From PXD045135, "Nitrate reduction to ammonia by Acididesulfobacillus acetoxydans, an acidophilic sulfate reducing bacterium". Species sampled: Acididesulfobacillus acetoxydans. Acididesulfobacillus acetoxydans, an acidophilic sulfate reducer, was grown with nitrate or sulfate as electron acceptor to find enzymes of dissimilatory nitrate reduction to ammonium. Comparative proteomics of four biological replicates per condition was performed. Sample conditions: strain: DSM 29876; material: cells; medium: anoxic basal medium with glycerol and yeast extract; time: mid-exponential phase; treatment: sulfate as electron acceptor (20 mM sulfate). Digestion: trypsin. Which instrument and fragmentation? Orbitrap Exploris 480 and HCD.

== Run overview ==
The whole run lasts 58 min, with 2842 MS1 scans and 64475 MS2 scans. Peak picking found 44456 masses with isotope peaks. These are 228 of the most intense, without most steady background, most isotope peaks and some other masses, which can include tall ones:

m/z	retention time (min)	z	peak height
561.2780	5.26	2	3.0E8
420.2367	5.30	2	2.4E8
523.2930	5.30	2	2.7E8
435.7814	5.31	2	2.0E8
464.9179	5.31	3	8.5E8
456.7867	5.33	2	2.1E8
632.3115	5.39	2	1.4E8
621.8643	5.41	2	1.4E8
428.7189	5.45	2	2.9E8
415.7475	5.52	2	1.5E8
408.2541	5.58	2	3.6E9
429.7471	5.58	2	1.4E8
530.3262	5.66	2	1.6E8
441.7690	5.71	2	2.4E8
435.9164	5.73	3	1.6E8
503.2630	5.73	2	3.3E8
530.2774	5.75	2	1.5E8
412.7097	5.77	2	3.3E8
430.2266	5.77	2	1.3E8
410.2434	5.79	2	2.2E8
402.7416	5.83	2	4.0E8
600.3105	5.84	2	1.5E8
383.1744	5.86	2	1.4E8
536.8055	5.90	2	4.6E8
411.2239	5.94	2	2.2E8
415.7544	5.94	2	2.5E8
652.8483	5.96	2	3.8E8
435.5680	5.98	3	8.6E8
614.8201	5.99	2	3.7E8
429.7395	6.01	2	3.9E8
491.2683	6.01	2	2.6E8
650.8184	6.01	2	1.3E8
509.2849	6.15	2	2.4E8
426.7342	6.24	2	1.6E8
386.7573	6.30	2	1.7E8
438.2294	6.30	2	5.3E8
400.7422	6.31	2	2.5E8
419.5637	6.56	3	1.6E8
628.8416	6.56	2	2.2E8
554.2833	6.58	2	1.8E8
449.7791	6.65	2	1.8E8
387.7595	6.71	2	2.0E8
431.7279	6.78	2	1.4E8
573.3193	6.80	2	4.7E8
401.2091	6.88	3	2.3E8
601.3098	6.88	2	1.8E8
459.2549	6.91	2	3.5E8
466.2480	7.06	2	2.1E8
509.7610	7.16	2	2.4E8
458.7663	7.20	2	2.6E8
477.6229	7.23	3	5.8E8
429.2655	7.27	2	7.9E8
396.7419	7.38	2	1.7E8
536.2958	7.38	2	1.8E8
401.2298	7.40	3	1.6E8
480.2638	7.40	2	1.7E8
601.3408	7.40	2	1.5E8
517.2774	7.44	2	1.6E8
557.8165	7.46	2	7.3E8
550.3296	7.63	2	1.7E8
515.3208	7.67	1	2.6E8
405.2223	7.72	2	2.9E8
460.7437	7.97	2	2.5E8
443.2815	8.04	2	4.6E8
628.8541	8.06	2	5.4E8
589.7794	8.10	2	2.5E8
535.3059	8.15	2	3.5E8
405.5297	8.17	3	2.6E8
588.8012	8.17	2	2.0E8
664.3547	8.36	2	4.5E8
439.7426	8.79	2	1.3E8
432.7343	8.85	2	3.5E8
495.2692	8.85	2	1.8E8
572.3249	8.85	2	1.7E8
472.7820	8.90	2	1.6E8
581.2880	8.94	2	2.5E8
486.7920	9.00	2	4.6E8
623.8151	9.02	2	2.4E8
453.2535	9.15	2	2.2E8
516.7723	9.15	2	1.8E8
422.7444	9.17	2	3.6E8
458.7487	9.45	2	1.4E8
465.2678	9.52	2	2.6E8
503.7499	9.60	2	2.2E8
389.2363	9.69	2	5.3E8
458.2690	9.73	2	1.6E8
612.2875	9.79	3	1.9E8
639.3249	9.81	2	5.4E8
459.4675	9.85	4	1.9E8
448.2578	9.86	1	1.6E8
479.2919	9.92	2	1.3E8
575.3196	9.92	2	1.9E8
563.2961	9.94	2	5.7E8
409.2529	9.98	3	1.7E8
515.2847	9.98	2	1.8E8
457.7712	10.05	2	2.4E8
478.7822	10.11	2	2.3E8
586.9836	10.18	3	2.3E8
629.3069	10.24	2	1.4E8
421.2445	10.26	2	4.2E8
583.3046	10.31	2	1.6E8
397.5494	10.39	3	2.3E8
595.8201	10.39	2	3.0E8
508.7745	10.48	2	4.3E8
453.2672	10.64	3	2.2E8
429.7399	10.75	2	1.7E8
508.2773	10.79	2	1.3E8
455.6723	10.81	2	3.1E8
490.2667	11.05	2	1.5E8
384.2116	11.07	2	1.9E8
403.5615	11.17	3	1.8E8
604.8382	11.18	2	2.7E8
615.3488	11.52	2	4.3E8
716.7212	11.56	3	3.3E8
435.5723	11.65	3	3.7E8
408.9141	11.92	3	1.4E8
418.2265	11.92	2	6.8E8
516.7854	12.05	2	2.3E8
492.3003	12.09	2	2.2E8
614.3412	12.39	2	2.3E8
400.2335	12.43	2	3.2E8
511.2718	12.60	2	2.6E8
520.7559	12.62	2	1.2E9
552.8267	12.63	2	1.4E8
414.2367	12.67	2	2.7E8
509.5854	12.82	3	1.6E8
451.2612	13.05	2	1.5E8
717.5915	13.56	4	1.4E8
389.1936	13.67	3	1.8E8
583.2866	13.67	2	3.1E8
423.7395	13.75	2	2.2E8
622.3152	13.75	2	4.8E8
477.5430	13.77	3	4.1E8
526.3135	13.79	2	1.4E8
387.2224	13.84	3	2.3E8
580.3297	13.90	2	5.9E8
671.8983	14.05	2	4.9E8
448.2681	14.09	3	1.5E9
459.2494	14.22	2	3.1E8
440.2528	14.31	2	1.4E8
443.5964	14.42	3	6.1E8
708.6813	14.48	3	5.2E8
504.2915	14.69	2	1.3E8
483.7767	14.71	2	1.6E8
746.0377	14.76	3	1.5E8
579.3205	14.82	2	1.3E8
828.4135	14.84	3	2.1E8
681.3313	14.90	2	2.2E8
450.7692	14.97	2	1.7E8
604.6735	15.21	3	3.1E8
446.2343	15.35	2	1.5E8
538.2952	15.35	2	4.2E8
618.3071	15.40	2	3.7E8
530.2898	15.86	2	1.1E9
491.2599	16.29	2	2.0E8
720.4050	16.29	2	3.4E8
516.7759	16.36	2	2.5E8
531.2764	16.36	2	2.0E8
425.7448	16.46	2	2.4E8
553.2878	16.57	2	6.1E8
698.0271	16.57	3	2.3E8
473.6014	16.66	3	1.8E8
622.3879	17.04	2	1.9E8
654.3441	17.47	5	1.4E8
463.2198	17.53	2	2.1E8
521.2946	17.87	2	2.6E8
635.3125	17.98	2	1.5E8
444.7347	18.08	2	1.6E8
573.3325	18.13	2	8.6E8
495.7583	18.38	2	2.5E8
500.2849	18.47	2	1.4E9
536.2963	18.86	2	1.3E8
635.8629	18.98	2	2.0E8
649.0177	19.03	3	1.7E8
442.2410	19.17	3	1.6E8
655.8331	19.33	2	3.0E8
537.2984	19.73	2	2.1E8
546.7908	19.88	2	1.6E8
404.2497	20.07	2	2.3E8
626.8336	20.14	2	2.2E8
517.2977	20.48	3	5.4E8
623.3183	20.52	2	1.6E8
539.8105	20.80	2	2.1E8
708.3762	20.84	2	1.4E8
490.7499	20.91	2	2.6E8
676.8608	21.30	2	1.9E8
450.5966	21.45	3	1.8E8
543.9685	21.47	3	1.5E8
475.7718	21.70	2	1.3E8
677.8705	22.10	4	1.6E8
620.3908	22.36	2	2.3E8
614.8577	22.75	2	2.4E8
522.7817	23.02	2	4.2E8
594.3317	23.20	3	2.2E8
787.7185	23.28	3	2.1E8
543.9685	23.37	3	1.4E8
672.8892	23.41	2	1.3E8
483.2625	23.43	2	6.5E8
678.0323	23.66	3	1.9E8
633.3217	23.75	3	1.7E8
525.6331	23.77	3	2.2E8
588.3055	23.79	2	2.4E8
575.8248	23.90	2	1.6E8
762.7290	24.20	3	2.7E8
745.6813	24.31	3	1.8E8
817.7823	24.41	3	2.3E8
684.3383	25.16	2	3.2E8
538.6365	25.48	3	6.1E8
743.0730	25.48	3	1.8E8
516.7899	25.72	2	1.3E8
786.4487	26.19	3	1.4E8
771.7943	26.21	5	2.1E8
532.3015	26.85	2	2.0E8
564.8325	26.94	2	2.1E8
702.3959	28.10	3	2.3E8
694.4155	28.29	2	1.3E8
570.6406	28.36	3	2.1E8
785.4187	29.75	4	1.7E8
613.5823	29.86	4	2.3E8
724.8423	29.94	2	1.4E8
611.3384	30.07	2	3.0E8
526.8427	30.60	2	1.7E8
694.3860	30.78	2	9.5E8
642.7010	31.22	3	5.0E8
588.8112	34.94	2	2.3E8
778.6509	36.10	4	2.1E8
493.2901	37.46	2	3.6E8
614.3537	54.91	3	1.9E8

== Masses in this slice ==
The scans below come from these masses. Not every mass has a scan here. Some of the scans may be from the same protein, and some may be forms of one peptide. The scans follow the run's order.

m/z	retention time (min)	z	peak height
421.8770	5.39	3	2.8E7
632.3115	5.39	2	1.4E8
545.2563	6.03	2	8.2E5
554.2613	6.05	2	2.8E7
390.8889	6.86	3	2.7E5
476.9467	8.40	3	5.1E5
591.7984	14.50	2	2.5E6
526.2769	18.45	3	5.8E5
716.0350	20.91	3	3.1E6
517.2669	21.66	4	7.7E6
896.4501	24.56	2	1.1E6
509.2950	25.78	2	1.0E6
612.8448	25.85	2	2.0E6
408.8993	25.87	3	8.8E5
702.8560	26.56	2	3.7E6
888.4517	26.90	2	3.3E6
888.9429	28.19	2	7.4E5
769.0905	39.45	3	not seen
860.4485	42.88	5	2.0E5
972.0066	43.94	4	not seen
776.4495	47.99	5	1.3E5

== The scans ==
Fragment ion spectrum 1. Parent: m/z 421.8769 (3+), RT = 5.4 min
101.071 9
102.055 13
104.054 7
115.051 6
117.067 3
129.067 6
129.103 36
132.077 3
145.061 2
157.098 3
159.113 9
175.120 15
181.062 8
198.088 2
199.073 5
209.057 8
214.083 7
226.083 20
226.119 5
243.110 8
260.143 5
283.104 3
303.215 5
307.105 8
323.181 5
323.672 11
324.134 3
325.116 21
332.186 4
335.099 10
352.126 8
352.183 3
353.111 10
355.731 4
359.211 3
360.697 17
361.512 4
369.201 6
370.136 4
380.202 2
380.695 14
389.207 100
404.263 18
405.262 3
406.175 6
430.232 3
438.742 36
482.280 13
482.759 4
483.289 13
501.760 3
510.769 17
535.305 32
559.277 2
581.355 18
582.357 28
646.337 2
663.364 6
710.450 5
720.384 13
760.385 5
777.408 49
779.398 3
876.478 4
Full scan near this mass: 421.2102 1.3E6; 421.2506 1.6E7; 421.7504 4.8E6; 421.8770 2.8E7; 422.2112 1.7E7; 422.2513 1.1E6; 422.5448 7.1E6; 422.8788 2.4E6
Peak labels: 175.120 = y1 +R | 303.215 = y2 +K | 404.263 = y3 +T | 535.305 = y4 +M | 663.364 = y5 +Q | 332.186 = y5++ | 720.384 = y6 +G | 360.697 = y6++ | 777.408 = y7 +G | 389.207 = y7++ | 876.478 = y8 +V | 438.742 = y8++ | 510.769 = y10++ +GS | 646.337 = y5-NH3 | 323.181 = y5-H2O++ | 323.672 = y5-NH3++ | 352.183 = y6-NH3++ | 760.385 = y7-NH3 | 380.202 = y7-H2O++ | 380.695 = y7-NH3++ | 430.232 = y8-NH3++ | 501.760 = y10-H2O++ | 559.277 = y11-NH3++ | 226.083 = b2-H2O | 283.104 = b3-H2O | 370.136 = b4-H2O | 102.055 = a1 | 115.051 = GG internal | 117.067 = GS-CO internal | 129.103 = VG-CO internal | 145.061 = GS internal | 157.098 = VG internal | 243.110 = GGQ internal | 101.071 = immonium Q | 104.054 = immonium M
Assignment: ENGSVGGQMTKR
Estimated confidence: very strong, 99%
Other possibilities: n/a
From: Small, acid-soluble spore proteins, alpha/beta type (DEACI_2463, A0A8S0WPA8)

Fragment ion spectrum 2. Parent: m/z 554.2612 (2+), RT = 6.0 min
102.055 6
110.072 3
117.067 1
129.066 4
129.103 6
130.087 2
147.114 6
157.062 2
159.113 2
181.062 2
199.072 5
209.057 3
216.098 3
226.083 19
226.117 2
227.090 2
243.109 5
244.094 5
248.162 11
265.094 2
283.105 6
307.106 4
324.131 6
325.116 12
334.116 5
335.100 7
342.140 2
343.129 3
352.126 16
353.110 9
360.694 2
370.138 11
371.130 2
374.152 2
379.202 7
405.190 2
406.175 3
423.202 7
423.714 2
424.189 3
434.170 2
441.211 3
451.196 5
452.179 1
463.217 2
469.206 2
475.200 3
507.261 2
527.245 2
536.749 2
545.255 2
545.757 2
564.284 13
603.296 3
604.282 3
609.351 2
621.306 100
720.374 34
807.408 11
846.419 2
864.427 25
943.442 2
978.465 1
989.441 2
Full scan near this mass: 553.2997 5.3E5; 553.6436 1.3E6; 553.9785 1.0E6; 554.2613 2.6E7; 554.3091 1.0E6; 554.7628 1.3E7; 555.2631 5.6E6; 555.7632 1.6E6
Relative to scan 1, the neutral mass is about 156.10 Da lighter. Shifted by that mass: that scan's y2 to 147.114 (y1 here), y3 to 248.162 (y2 here), y4 to 379.202 (y3 here), y5 to 507.261 (y4 here), y6 to 564.284 (y5 here).
Peak labels: 147.114 = y1 +K | 248.162 = y2 +T | 379.202 = y3 +M | 507.261 = y4 +Q | 564.284 = y5 +G | 621.306 = y6 +G | 720.374 = y7 +V | 360.694 = y7++ | 807.408 = y8 +S | 864.427 = y9 +G | 978.465 = y10 +N | 244.094 = b2 +EN | 129.103 = y1-H2O | 130.087 = y1-NH3 | 603.296 = y6-H2O | 604.282 = y6-NH3 | 846.419 = y9-H2O | 423.714 = y9-H2O++ | 226.083 = b2-H2O | 283.105 = b3-H2O | 370.138 = b4-H2O | 469.206 = b5-H2O | 102.055 = a1 | 216.098 = a2 | 545.255 = p-H2O++ | 243.109 = GGQ internal | 374.152 = GGQM internal | 545.757 = p-H2O++ 13C
Assignment: ENGSVGGQMTK
Estimated confidence: very strong, 99%
Other possibilities: n/a
From: Small, acid-soluble spore proteins, alpha/beta type (DEACI_2463, A0A8S0WPA8)

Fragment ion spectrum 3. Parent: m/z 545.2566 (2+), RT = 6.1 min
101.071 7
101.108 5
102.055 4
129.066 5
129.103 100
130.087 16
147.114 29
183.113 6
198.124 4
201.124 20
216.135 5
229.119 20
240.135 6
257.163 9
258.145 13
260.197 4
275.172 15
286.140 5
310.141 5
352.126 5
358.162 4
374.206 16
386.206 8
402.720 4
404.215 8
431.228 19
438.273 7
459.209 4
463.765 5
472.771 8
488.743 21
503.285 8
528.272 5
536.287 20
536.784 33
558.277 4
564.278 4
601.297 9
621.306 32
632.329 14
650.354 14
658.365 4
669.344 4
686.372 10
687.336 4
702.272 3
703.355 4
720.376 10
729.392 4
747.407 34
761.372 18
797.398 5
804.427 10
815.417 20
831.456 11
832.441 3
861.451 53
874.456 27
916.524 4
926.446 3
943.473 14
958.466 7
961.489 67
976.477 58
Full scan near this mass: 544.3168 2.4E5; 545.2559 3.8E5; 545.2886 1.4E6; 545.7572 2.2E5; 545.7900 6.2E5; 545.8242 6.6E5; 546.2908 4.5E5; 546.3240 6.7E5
Peak labels: 147.114 = y1 +K | 564.278 = y5 | 621.306 = y6 +G | 720.376 = y7 +V | 129.103 = y1-H2O | 130.087 = y1-NH3 | 703.355 = y7-NH3 | 352.126 = b4-H2O | 101.071 = immonium Q | 101.108 = immonium K | 102.055 = immonium E
Assignment: (pyro)-ENGSVGGQMTK
Estimated confidence: weak, 40%
Other possibilities: anything else [weak, 60%]
From: Small, acid-soluble spore proteins, alpha/beta type (DEACI_2463, A0A8S0WPA8), if the peptide is right

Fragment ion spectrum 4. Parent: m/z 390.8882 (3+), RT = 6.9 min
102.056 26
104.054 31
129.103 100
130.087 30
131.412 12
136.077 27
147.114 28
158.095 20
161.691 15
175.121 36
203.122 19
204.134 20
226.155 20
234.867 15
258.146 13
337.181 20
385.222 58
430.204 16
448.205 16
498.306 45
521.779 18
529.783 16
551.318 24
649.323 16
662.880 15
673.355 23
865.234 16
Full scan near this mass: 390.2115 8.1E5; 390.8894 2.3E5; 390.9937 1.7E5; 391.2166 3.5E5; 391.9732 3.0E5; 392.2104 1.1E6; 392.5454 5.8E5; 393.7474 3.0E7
Peak labels: nothing assigned
Assignment: no peptide assigned

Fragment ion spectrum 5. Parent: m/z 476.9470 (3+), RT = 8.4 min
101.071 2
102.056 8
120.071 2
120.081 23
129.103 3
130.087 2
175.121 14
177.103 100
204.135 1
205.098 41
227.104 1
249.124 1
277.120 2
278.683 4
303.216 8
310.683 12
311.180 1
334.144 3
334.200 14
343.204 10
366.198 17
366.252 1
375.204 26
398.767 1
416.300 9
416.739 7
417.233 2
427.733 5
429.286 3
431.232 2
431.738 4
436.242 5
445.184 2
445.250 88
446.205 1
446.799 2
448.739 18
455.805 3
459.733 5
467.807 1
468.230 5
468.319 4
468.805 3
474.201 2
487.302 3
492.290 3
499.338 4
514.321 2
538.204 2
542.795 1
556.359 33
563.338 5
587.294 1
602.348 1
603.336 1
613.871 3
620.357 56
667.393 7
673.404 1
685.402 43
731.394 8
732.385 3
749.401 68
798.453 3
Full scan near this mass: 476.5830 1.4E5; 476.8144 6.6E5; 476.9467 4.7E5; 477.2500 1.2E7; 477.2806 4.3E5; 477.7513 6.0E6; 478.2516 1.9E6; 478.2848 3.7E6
Peak labels: 204.135 = y2 +GK | 429.286 = y4 +PK | 514.321 = y9++ | 613.871 = y11++ +AQ | 129.103 = y1-H2O | 130.087 = y1-NH3 | 101.071 = immonium Q
Assignment: TTAQLTIRDPKGK
Estimated confidence: strong, 90%
Other possibilities: n/a
From: Protein translocase subunit SecD (secD, A0A8S0WYV4)

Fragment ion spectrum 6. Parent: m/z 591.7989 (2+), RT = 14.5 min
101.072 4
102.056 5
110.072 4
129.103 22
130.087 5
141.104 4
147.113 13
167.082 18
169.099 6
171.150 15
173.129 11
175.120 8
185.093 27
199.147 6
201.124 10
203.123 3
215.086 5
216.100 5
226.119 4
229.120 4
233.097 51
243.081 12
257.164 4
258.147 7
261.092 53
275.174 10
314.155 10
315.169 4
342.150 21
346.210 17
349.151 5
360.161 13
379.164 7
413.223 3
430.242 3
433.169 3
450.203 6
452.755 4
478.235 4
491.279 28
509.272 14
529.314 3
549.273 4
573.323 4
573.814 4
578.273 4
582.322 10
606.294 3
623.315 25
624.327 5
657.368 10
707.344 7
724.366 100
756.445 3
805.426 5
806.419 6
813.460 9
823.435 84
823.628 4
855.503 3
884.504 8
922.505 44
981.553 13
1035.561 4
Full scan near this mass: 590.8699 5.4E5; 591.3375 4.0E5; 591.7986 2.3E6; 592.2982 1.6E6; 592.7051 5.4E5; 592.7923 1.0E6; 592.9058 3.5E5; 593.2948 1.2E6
Peak labels: 147.113 = y1 +K | 275.174 = y2 +Q | 346.210 = y3 +A | 509.272 = y4 +Y | 623.315 = y5 +N | 724.366 = y6 +T | 823.435 = y7 +V | 922.505 = y8 +V | 261.092 = b2 +EM | 360.161 = b3 +V | 129.103 = y1-H2O | 130.087 = y1-NH3 | 257.164 = y2-H2O | 258.147 = y2-NH3 | 606.294 = y5-NH3 | 707.344 = y6-NH3 | 805.426 = y7-H2O | 452.755 = y8-H2O++ | 243.081 = b2-H2O | 342.150 = b3-H2O | 102.056 = a1 | 233.097 = a2 | 171.150 = VV-CO internal | 173.129 = VT-CO internal | 199.147 = VV internal | 201.124 = VT internal | 216.100 = TN internal | 315.169 = VTN internal | 349.151 = NYA internal | 379.164 = TNY internal | 450.203 = TNYA internal | 478.235 = VTNY internal | 101.072 = immonium Q
Assignment: EMVVTNYAQK
Estimated confidence: very strong, 99%
Other possibilities: n/a
From: FmdE, Molybdenum formylmethanofuran dehydrogenase operon protein (DEACI_1467, A0A8S0XBR2)

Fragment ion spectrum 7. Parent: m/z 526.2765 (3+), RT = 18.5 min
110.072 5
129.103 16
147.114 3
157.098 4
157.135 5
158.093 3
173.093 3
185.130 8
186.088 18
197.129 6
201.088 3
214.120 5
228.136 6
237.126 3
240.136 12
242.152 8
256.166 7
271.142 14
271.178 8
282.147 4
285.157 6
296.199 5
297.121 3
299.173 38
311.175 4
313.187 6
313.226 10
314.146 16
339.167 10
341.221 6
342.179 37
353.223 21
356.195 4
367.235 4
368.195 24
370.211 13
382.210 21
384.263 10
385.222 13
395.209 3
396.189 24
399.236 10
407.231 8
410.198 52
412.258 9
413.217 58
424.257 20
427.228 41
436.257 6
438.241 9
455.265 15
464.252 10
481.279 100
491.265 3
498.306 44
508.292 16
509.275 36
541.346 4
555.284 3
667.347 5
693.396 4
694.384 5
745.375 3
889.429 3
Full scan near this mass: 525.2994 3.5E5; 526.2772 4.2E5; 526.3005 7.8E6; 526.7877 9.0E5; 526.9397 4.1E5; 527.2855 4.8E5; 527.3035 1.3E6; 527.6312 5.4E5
Peak labels: 889.429 = y7 | 541.346 = b5 | 271.178 = b5++ | 158.093 = y1-NH3 | 353.223 = b3-H2O
Assignment: RITAVM(ox)PYYGYAR
Estimated confidence: very weak, 35%
Other possibilities: anything else [moderate, 65%]
From: Ribose-phosphate pyrophosphokinase (prs, A0A8S0WE65), if the peptide is right

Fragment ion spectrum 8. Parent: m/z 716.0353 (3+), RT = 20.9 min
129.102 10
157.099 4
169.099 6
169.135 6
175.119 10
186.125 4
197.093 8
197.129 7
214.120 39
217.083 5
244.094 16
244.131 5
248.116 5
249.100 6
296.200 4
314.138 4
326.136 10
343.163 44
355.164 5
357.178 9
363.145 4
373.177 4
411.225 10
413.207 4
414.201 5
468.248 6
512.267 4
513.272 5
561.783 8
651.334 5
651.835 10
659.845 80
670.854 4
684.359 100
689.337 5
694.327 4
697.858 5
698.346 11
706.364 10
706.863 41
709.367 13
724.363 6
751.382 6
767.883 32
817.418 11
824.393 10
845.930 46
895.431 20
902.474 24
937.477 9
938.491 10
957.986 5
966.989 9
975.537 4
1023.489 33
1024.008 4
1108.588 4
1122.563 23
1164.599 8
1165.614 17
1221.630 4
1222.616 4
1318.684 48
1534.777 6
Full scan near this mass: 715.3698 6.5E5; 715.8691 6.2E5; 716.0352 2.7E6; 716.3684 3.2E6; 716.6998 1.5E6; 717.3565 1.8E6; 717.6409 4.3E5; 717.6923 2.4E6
Peak labels: 175.119 = y1 +R | 709.367 = y5 | 824.393 = y6 +D | 895.431 = y7 +A | 1023.489 = y8 +Q | 1122.563 = y9 +V | 561.783 = y9++ | 1221.630 = y10 +V | 1318.684 = y11 +P | 659.845 = y11++ | 724.363 = y12++ +E | 767.883 = y13++ +S | 817.418 = y14++ +V | 845.930 = y15++ +G | 902.474 = y16++ +L | 966.989 = y17++ +E | 1024.008 = y18++ +N | 214.120 = b2 +VN | 343.163 = b3 +E | 513.272 = b5 +LG | 651.334 = y11-NH3++ | 957.986 = y17-H2O++ | 197.093 = b2-NH3 | 326.136 = b3-NH3 | 186.125 = a2 | 129.102 = GV-CO internal | 157.099 = GV internal | 169.135 = PV-CO internal | 197.129 = PV internal | 217.083 = SE internal | 244.094 = NE internal | 244.131 = KD internal | 296.200 = PVV internal | 314.138 = SEP internal | 357.178 = NEL internal | 373.177 = GVSE internal | 413.207 = VSEP internal | 414.201 = NELG internal
Assignment: VNELGVSEPVVQADYQKDR
Estimated confidence: very strong, 99%
Other possibilities: n/a
From: Protein translocase subunit SecD (secD, A0A8S0WYV4)

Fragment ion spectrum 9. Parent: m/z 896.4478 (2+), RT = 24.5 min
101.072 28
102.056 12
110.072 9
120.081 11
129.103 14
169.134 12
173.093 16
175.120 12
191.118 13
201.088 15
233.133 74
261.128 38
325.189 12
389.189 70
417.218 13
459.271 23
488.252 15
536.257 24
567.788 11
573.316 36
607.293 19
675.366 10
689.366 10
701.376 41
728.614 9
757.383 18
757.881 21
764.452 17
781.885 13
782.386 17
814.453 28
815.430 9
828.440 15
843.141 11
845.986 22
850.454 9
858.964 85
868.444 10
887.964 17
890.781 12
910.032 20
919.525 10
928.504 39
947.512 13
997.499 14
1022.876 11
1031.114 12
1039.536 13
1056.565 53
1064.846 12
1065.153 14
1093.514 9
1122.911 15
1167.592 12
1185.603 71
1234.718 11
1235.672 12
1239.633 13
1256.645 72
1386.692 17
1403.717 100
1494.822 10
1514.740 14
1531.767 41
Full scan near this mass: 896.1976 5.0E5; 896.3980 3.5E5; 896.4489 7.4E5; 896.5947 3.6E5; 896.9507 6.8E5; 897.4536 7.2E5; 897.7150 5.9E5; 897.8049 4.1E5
Peak labels: 459.271 = y4 | 573.316 = y5 +N | 701.376 = y6 +Q | 814.453 = y7 +L | 928.504 = y8 +N | 1056.565 = y9 +Q | 1185.603 = y10 +E | 1256.645 = y11 +A | 1403.717 = y12 +F | 1531.767 = y13 +Q | 261.128 = b2 +M(ox)I | 389.189 = b3 +Q | 536.257 = b4 +F | 607.293 = b5 +A | 1039.536 = y9-NH3 | 1167.592 = y10-H2O | 1239.633 = y11-NH3 | 1386.692 = y12-NH3 | 1514.740 = y13-NH3 | 757.383 = y13-H2O++ | 757.881 = y13-NH3++ | 325.189 = b3-CH4SO | 233.133 = a2 | 173.093 = AE-CO internal | 201.088 = AE internal | 101.072 = immonium Q | 102.056 = immonium E | 120.081 = immonium F
Assignment: M(ox)IQFAEQNLQNGNRL
Estimated confidence: very strong, 99%
Other possibilities: n/a
From: Small, acid-soluble spore proteins, alpha/beta type (DEACI_2463, A0A8S0WPA8)

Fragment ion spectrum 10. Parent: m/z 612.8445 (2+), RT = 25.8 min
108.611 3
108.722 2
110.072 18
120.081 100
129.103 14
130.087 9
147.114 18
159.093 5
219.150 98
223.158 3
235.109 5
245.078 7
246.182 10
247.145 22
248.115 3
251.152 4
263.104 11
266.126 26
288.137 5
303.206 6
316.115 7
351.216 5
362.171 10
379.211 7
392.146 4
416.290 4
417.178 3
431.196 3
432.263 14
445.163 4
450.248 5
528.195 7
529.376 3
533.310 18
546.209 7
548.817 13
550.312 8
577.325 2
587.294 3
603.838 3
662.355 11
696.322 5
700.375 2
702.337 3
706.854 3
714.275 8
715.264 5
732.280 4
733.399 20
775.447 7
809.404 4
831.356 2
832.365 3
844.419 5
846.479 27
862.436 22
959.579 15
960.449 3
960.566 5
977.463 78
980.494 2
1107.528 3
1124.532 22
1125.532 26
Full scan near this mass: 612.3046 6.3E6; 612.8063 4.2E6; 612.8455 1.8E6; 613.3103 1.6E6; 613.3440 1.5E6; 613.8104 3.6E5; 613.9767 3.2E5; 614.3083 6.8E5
Peak labels: 147.114 = y1 +K | 246.182 = y2 +V | 303.206 = y3 +G | 416.290 = y4 +L | 529.376 = y5 +I | 775.447 = y7 +MD | 846.479 = y8 +A | 548.817 = y10++ +HL | 577.325 = y11++ +G | 266.126 = b3 +AGH | 379.211 = b4 +L | 450.248 = b5 +A | 696.322 = b7 +MD | 809.404 = b8 +I | 129.103 = y1-H2O | 130.087 = y1-NH3 | 248.115 = b3-H2O | 351.216 = a4 | 603.838 = p-H2O++ | 431.196 = LAMD internal | 110.072 = immonium H
Assignment: AGHLAMDILGVK
Estimated confidence: very strong, 99%
Other possibilities: n/a
From: FmdE, Molybdenum formylmethanofuran dehydrogenase operon protein (DEACI_1467, A0A8S0XBR2)
Probable second peptide in the scan: VFDEAETWVK (2+), giving 247.145 = b2 | 362.171 = b3 | 432.263 = y3 | 533.310 = y4 | 662.355 = y5 | 862.436 = y7 | 977.463 = y8 | 1124.532 = y9

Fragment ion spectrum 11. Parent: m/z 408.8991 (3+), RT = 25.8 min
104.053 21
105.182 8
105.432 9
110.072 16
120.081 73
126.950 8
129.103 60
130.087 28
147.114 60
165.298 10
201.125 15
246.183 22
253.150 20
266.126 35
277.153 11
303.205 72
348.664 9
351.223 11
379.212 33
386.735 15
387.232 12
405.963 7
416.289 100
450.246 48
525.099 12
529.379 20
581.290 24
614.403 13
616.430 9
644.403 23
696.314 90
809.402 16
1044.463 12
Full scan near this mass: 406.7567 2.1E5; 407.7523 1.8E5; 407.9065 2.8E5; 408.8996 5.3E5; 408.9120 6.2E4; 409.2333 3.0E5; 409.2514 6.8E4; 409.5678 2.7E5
The same neutral mass as scan 10, at another charge and at about the same time. Recurring here: scan 10's b5, b7, b8, y1, y2, y3, y4 and y5.
Peak labels: 147.114 = y1 +K | 246.183 = y2 +V | 303.205 = y3 +G | 416.289 = y4 +L | 529.379 = y5 +I | 644.403 = y6 +D | 266.126 = b3 +AGH | 379.212 = b4 +L | 450.246 = b5 +A | 581.290 = b6 +M | 696.314 = b7 +D | 348.664 = b7++ | 809.402 = b8 +I | 129.103 = y1-H2O | 130.087 = y1-NH3 | 104.053 = immonium M | 110.072 = immonium H
Assignment: AGHLAMDILGVK
Estimated confidence: very strong, 99%
Other possibilities: n/a
From: FmdE, Molybdenum formylmethanofuran dehydrogenase operon protein (DEACI_1467, A0A8S0XBR2)

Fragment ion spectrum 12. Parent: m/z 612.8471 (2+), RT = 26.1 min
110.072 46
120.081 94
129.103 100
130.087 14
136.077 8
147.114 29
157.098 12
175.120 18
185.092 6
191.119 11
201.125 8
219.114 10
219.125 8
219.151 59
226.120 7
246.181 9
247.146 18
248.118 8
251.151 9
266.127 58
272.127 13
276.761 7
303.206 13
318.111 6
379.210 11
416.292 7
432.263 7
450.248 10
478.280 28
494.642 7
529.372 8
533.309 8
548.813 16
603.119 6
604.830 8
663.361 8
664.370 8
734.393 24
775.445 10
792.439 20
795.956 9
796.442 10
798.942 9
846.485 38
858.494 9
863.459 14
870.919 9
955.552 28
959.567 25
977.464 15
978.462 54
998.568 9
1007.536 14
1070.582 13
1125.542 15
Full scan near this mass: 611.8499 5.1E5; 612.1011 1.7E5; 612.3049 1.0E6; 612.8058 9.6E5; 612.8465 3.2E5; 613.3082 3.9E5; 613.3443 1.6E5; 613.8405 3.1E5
Same neutral mass as scan 11, at another charge and at about the same time. Shared peaks include that scan's b3, b4, b5, y1, y2, y3, y4 and y5.
Peak labels: 147.114 = y1 +K | 246.181 = y2 +V | 303.206 = y3 +G | 416.292 = y4 +L | 529.372 = y5 +I | 775.445 = y7 +MD | 846.485 = y8 +A | 959.567 = y9 +L | 548.813 = y10++ +H | 266.127 = b3 +AGH | 379.210 = b4 +L | 450.248 = b5 +A | 129.103 = y1-H2O | 130.087 = y1-NH3 | 248.118 = b3-H2O | 318.111 = AMD internal | 110.072 = immonium H
Assignment: AGHLAMDILGVK
Estimated confidence: very strong, 99%
Other possibilities: n/a
From: FmdE, Molybdenum formylmethanofuran dehydrogenase operon protein (DEACI_1467, A0A8S0XBR2)

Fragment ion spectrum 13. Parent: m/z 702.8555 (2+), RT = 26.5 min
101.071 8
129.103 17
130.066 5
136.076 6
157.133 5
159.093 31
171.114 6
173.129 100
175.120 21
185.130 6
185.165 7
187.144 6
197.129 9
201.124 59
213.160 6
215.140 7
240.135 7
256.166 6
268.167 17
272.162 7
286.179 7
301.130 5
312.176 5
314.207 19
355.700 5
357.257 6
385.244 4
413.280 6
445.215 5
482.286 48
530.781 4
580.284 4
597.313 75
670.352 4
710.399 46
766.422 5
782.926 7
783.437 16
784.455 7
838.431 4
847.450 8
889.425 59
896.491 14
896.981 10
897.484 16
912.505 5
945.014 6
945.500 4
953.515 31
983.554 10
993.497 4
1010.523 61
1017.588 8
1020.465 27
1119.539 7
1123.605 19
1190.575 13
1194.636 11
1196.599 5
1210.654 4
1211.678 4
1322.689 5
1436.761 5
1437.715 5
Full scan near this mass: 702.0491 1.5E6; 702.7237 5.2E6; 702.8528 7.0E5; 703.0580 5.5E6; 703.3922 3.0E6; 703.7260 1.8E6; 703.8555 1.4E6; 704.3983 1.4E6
Peak labels: 175.120 = y1 +R | 889.425 = y7 | 445.215 = y7++ | 1020.465 = y8 +M | 1119.539 = y9 +V | 1190.575 = y10 +A | 215.140 = b2 +IT | 286.179 = b3 +A | 385.244 = b4 +V | 197.129 = b2-H2O | 268.167 = b3-H2O | 187.144 = a2 | 136.076 = immonium Y
Assignment: ITAVMPYYGYAR
Estimated confidence: strong, 90%
Other possibilities: n/a
From: Ribose-phosphate pyrophosphokinase (prs, A0A8S0WE65)

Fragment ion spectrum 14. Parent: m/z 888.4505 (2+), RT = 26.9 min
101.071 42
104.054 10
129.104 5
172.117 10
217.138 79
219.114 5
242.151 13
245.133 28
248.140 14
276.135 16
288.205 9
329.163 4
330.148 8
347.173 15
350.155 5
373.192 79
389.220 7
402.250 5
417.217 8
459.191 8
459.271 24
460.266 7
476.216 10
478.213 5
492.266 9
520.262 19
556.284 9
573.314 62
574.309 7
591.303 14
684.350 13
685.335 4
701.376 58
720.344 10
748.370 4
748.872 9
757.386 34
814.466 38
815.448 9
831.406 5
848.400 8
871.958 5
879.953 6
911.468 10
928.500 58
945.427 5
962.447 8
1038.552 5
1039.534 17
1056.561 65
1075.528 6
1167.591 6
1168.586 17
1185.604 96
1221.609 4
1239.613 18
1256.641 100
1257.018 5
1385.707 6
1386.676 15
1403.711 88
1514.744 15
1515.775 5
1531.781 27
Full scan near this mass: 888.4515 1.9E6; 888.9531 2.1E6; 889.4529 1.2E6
Against scan 9, the neutral mass is about 15.99 Da lighter. Shared peaks include scan 9's y6, y7, y8, y9, y10, y11, y12 and y13. Shifted by that mass: that scan's b2 to 245.133, b3 to 373.192, b4 to 520.262, b5 to 591.303.
Peak labels: 288.205 = y2 +RL | 402.250 = y3 +N | 459.271 = y4 +G | 573.314 = y5 +N | 701.376 = y6 +Q | 814.466 = y7 +L | 928.500 = y8 +N | 1056.561 = y9 +Q | 1185.604 = y10 +E | 1256.641 = y11 +A | 1403.711 = y12 +F | 1531.781 = y13 +Q | 245.133 = b2 +MI | 373.192 = b3 +Q | 520.262 = b4 +F | 591.303 = b5 +A | 720.344 = b6 +E | 848.400 = b7 +Q | 962.447 = b8 +N | 1075.528 = b9 +L | 556.284 = y5-NH3 | 684.350 = y6-NH3 | 911.468 = y8-NH3 | 1039.534 = y9-NH3 | 1167.591 = y10-H2O | 1168.586 = y10-NH3 | 1239.613 = y11-NH3 | 1385.707 = y12-H2O | 1386.676 = y12-NH3 | 1514.744 = y13-NH3 | 757.386 = y13-H2O++ | 945.427 = b8-NH3 | 217.138 = a2 | 492.266 = a4 | 219.114 = FA internal | 242.151 = IQ internal | 248.140 = QF-CO internal | 276.135 = QF internal | 347.173 = QFA internal | 389.220 = IQF internal | 476.216 = QFAE internal | 101.071 = immonium Q | 104.054 = immonium M
Assignment: MIQFAEQNLQNGNRL
Estimated confidence: very strong, 99%
Other possibilities: n/a
From: Small, acid-soluble spore proteins, alpha/beta type (DEACI_2463, A0A8S0WPA8)

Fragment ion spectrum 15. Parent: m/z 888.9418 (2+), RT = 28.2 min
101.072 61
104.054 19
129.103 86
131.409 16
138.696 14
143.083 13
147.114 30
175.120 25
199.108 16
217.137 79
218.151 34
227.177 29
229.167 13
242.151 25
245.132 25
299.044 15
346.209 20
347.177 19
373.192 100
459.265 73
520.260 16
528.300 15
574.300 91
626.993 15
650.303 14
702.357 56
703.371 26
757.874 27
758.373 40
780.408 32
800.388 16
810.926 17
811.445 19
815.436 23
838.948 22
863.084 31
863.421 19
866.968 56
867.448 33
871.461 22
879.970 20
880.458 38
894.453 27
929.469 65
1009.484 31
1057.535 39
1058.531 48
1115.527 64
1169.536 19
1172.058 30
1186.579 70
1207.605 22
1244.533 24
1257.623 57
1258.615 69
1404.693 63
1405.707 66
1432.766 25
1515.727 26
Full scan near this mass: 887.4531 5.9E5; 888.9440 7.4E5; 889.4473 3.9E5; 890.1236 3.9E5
Relative to scan 14, the neutral mass is about 0.98 Da heavier. The peaks in common include that scan's b2, b3, b4 and y4. Moved by the same mass: scan 14's y5 to 574.300, y6 to 702.357, y7 to 815.436, y8 to 929.469, y9 to 1057.535.
Peak labels: 459.265 = y4 | 574.300 = y5 +N(deam) | 702.357 = y6 +Q | 815.436 = y7 +L | 929.469 = y8 +N | 1057.535 = y9 +Q | 1186.579 = y10 +E | 1257.623 = y11 +A | 1404.693 = y12 +F | 245.132 = b2 +MI | 373.192 = b3 +Q | 520.260 = b4 +F | 1169.536 = y10-NH3 | 1515.727 = y13-NH3 | 757.874 = y13-H2O++ | 758.373 = y13-NH3++ | 217.137 = a2 | 242.151 = IQ internal | 101.072 = immonium Q | 104.054 = immonium M | 1058.531 = y9 13C | 1258.615 = y11 13C | 1405.707 = y12 13C
Assignment: MIQFAEQNLQN(deam)GNRL
Estimated confidence: very strong, 98%
Other possibilities: n/a
From: Small, acid-soluble spore proteins, alpha/beta type (DEACI_2463, A0A8S0WPA8)

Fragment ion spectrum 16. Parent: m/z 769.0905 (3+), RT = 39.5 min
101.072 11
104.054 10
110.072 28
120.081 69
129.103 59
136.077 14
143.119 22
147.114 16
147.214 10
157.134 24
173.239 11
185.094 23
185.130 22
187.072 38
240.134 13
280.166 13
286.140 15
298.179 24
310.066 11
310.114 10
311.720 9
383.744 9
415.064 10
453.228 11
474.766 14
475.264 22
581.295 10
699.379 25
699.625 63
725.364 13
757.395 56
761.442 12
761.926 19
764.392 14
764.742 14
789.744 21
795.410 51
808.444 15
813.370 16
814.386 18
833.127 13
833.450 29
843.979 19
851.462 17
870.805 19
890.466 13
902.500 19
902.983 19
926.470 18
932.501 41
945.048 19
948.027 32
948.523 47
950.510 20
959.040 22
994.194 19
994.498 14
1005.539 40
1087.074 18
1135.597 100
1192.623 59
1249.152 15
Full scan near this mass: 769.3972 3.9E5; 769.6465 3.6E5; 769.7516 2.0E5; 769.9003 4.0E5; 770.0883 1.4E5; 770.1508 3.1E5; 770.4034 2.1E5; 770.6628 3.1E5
Peak labels: nothing assigned
Assignment: no confident match

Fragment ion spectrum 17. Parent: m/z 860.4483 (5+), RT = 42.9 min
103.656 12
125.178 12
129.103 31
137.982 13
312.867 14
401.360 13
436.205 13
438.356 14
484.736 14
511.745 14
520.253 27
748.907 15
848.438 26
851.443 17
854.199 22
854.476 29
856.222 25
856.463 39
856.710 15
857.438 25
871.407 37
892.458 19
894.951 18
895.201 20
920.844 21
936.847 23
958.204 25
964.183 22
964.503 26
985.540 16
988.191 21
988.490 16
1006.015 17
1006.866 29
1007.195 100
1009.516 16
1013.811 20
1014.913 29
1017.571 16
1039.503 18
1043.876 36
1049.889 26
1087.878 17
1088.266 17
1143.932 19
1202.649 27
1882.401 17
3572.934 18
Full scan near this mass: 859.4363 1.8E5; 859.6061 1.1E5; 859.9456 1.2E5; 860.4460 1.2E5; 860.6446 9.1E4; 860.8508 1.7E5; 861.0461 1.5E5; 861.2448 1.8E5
Peak labels: 985.540 = y9 | 748.907 = y14++ | 964.183 = y26+++ | 1006.866 = y28+++ +GA | 871.407 = b8 | 436.205 = b8++ | 484.736 = b9++ +P | 1039.503 = b10 +A | 520.253 = b10++ | 511.745 = b10-NH3++ | 1007.195 = y28+++ 13C
Assignment: AGERNTNQPALQGASQALDQFKYEIANQLGVQLGGDRPSR
Estimated confidence: weak, 60%
Other possibilities: anything else [weak, 40%]
From: Small, acid-soluble spore proteins, alpha/beta type (DEACI_2463, A0A8S0WPA8), if the peptide is right

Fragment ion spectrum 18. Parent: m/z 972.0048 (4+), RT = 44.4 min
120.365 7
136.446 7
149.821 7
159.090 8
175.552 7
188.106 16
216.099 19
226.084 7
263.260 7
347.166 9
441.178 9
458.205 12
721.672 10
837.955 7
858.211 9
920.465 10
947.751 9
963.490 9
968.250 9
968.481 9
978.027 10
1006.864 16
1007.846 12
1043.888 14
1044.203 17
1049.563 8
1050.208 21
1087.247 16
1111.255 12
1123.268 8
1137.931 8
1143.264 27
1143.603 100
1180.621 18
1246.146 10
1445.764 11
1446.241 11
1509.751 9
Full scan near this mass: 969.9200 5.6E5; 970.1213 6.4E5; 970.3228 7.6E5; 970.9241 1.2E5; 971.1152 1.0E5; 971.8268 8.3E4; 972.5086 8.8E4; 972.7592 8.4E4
Peak labels: 1246.146 = y22++ | 1445.764 = y26++ | 1006.864 = y28+++ +GA | 1087.247 = y30+++ +LQ | 216.099 = b2 +NT | 458.205 = b4 +NQ | 1509.751 = b15 | 978.027 = y18-H2O++ | 441.178 = b4-NH3 | 188.106 = a2
Assignment: NTNQPALQGASQALDQFKYEIANQLGVQLGGDRPSR
Estimated confidence: weak, 60%
Other possibilities: anything else [weak, 40%]
From: Small, acid-soluble spore proteins, alpha/beta type (DEACI_2463, A0A8S0WPA8), if the peptide is right

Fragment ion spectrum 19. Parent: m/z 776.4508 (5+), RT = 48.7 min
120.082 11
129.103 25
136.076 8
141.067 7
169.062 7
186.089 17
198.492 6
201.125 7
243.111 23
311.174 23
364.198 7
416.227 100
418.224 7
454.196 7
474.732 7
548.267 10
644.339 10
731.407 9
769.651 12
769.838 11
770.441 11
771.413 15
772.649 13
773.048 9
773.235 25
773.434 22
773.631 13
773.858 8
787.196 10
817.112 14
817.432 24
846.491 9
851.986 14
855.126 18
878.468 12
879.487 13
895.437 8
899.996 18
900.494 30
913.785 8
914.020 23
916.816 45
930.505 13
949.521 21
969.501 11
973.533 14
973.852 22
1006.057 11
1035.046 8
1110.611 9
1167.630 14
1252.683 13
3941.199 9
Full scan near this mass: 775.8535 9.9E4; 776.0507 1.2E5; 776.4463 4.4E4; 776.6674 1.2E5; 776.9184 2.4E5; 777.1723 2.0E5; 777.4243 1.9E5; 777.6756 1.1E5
Peak labels: nothing assigned
Assignment: none found

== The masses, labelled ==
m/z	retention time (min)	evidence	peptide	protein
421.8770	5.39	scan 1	ENGSVGGQMTKR	Small, acid-soluble spore proteins, alpha/beta type (A0A8S0WPA8)
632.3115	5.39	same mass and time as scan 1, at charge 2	ENGSVGGQMTKR	Small, acid-soluble spore proteins, alpha/beta type (A0A8S0WPA8)
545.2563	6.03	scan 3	(pyro)-ENGSVGGQMTK (only a guess)	Small, acid-soluble spore proteins, alpha/beta type (A0A8S0WPA8), if the peptide is right
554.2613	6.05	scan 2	ENGSVGGQMTK	Small, acid-soluble spore proteins, alpha/beta type (A0A8S0WPA8)
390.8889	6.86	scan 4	unknown	-
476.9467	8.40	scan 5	TTAQLTIRDPKGK	secD
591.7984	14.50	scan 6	EMVVTNYAQK	FmdE, Molybdenum formylmethanofuran dehydrogenase operon protein (A0A8S0XBR2)
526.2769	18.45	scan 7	RITAVM(ox)PYYGYAR (only a guess)	prs, if the peptide is right
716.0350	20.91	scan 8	VNELGVSEPVVQADYQKDR	secD
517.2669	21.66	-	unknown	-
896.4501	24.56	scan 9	M(ox)IQFAEQNLQNGNRL	Small, acid-soluble spore proteins, alpha/beta type (A0A8S0WPA8)
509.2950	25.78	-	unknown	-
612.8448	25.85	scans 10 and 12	AGHLAMDILGVK	FmdE, Molybdenum formylmethanofuran dehydrogenase operon protein (A0A8S0XBR2)
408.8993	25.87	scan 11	AGHLAMDILGVK	FmdE, Molybdenum formylmethanofuran dehydrogenase operon protein (A0A8S0XBR2)
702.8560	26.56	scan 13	ITAVMPYYGYAR	prs
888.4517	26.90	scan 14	MIQFAEQNLQNGNRL	Small, acid-soluble spore proteins, alpha/beta type (A0A8S0WPA8)
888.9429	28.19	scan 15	MIQFAEQNLQN(deam)GNRL	Small, acid-soluble spore proteins, alpha/beta type (A0A8S0WPA8)
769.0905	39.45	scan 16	unknown	-
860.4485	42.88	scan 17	AGERNTNQPALQGASQALDQFKYEIANQLGVQLGGDRPSR (uncertain)	Small, acid-soluble spore proteins, alpha/beta type (A0A8S0WPA8), if the peptide is right
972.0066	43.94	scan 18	NTNQPALQGASQALDQFKYEIANQLGVQLGGDRPSR (uncertain)	Small, acid-soluble spore proteins, alpha/beta type (A0A8S0WPA8), if the peptide is right
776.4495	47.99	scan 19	unknown	-

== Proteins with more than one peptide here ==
- Scans 1, 2, 9, 14 and 15: 3 peptides of Small, acid-soluble spore proteins, alpha/beta type (DEACI_2463, A0A8S0WPA8). These scans cover residues 42-68 of its 68 residues. Scans 3, 17 and 18 may belong here too.
- Scans 5 and 8: 2 peptides of Protein translocase subunit SecD (secD, A0A8S0WYV4). These scans cover residues 75-93 and 113-125 of its 410 residues.
- Scans 6, 10, 11 and 12: 2 peptides of FmdE, Molybdenum formylmethanofuran dehydrogenase operon protein (DEACI_1467, A0A8S0XBR2). These scans cover residues 35-46 and 185-194 of its 215 residues.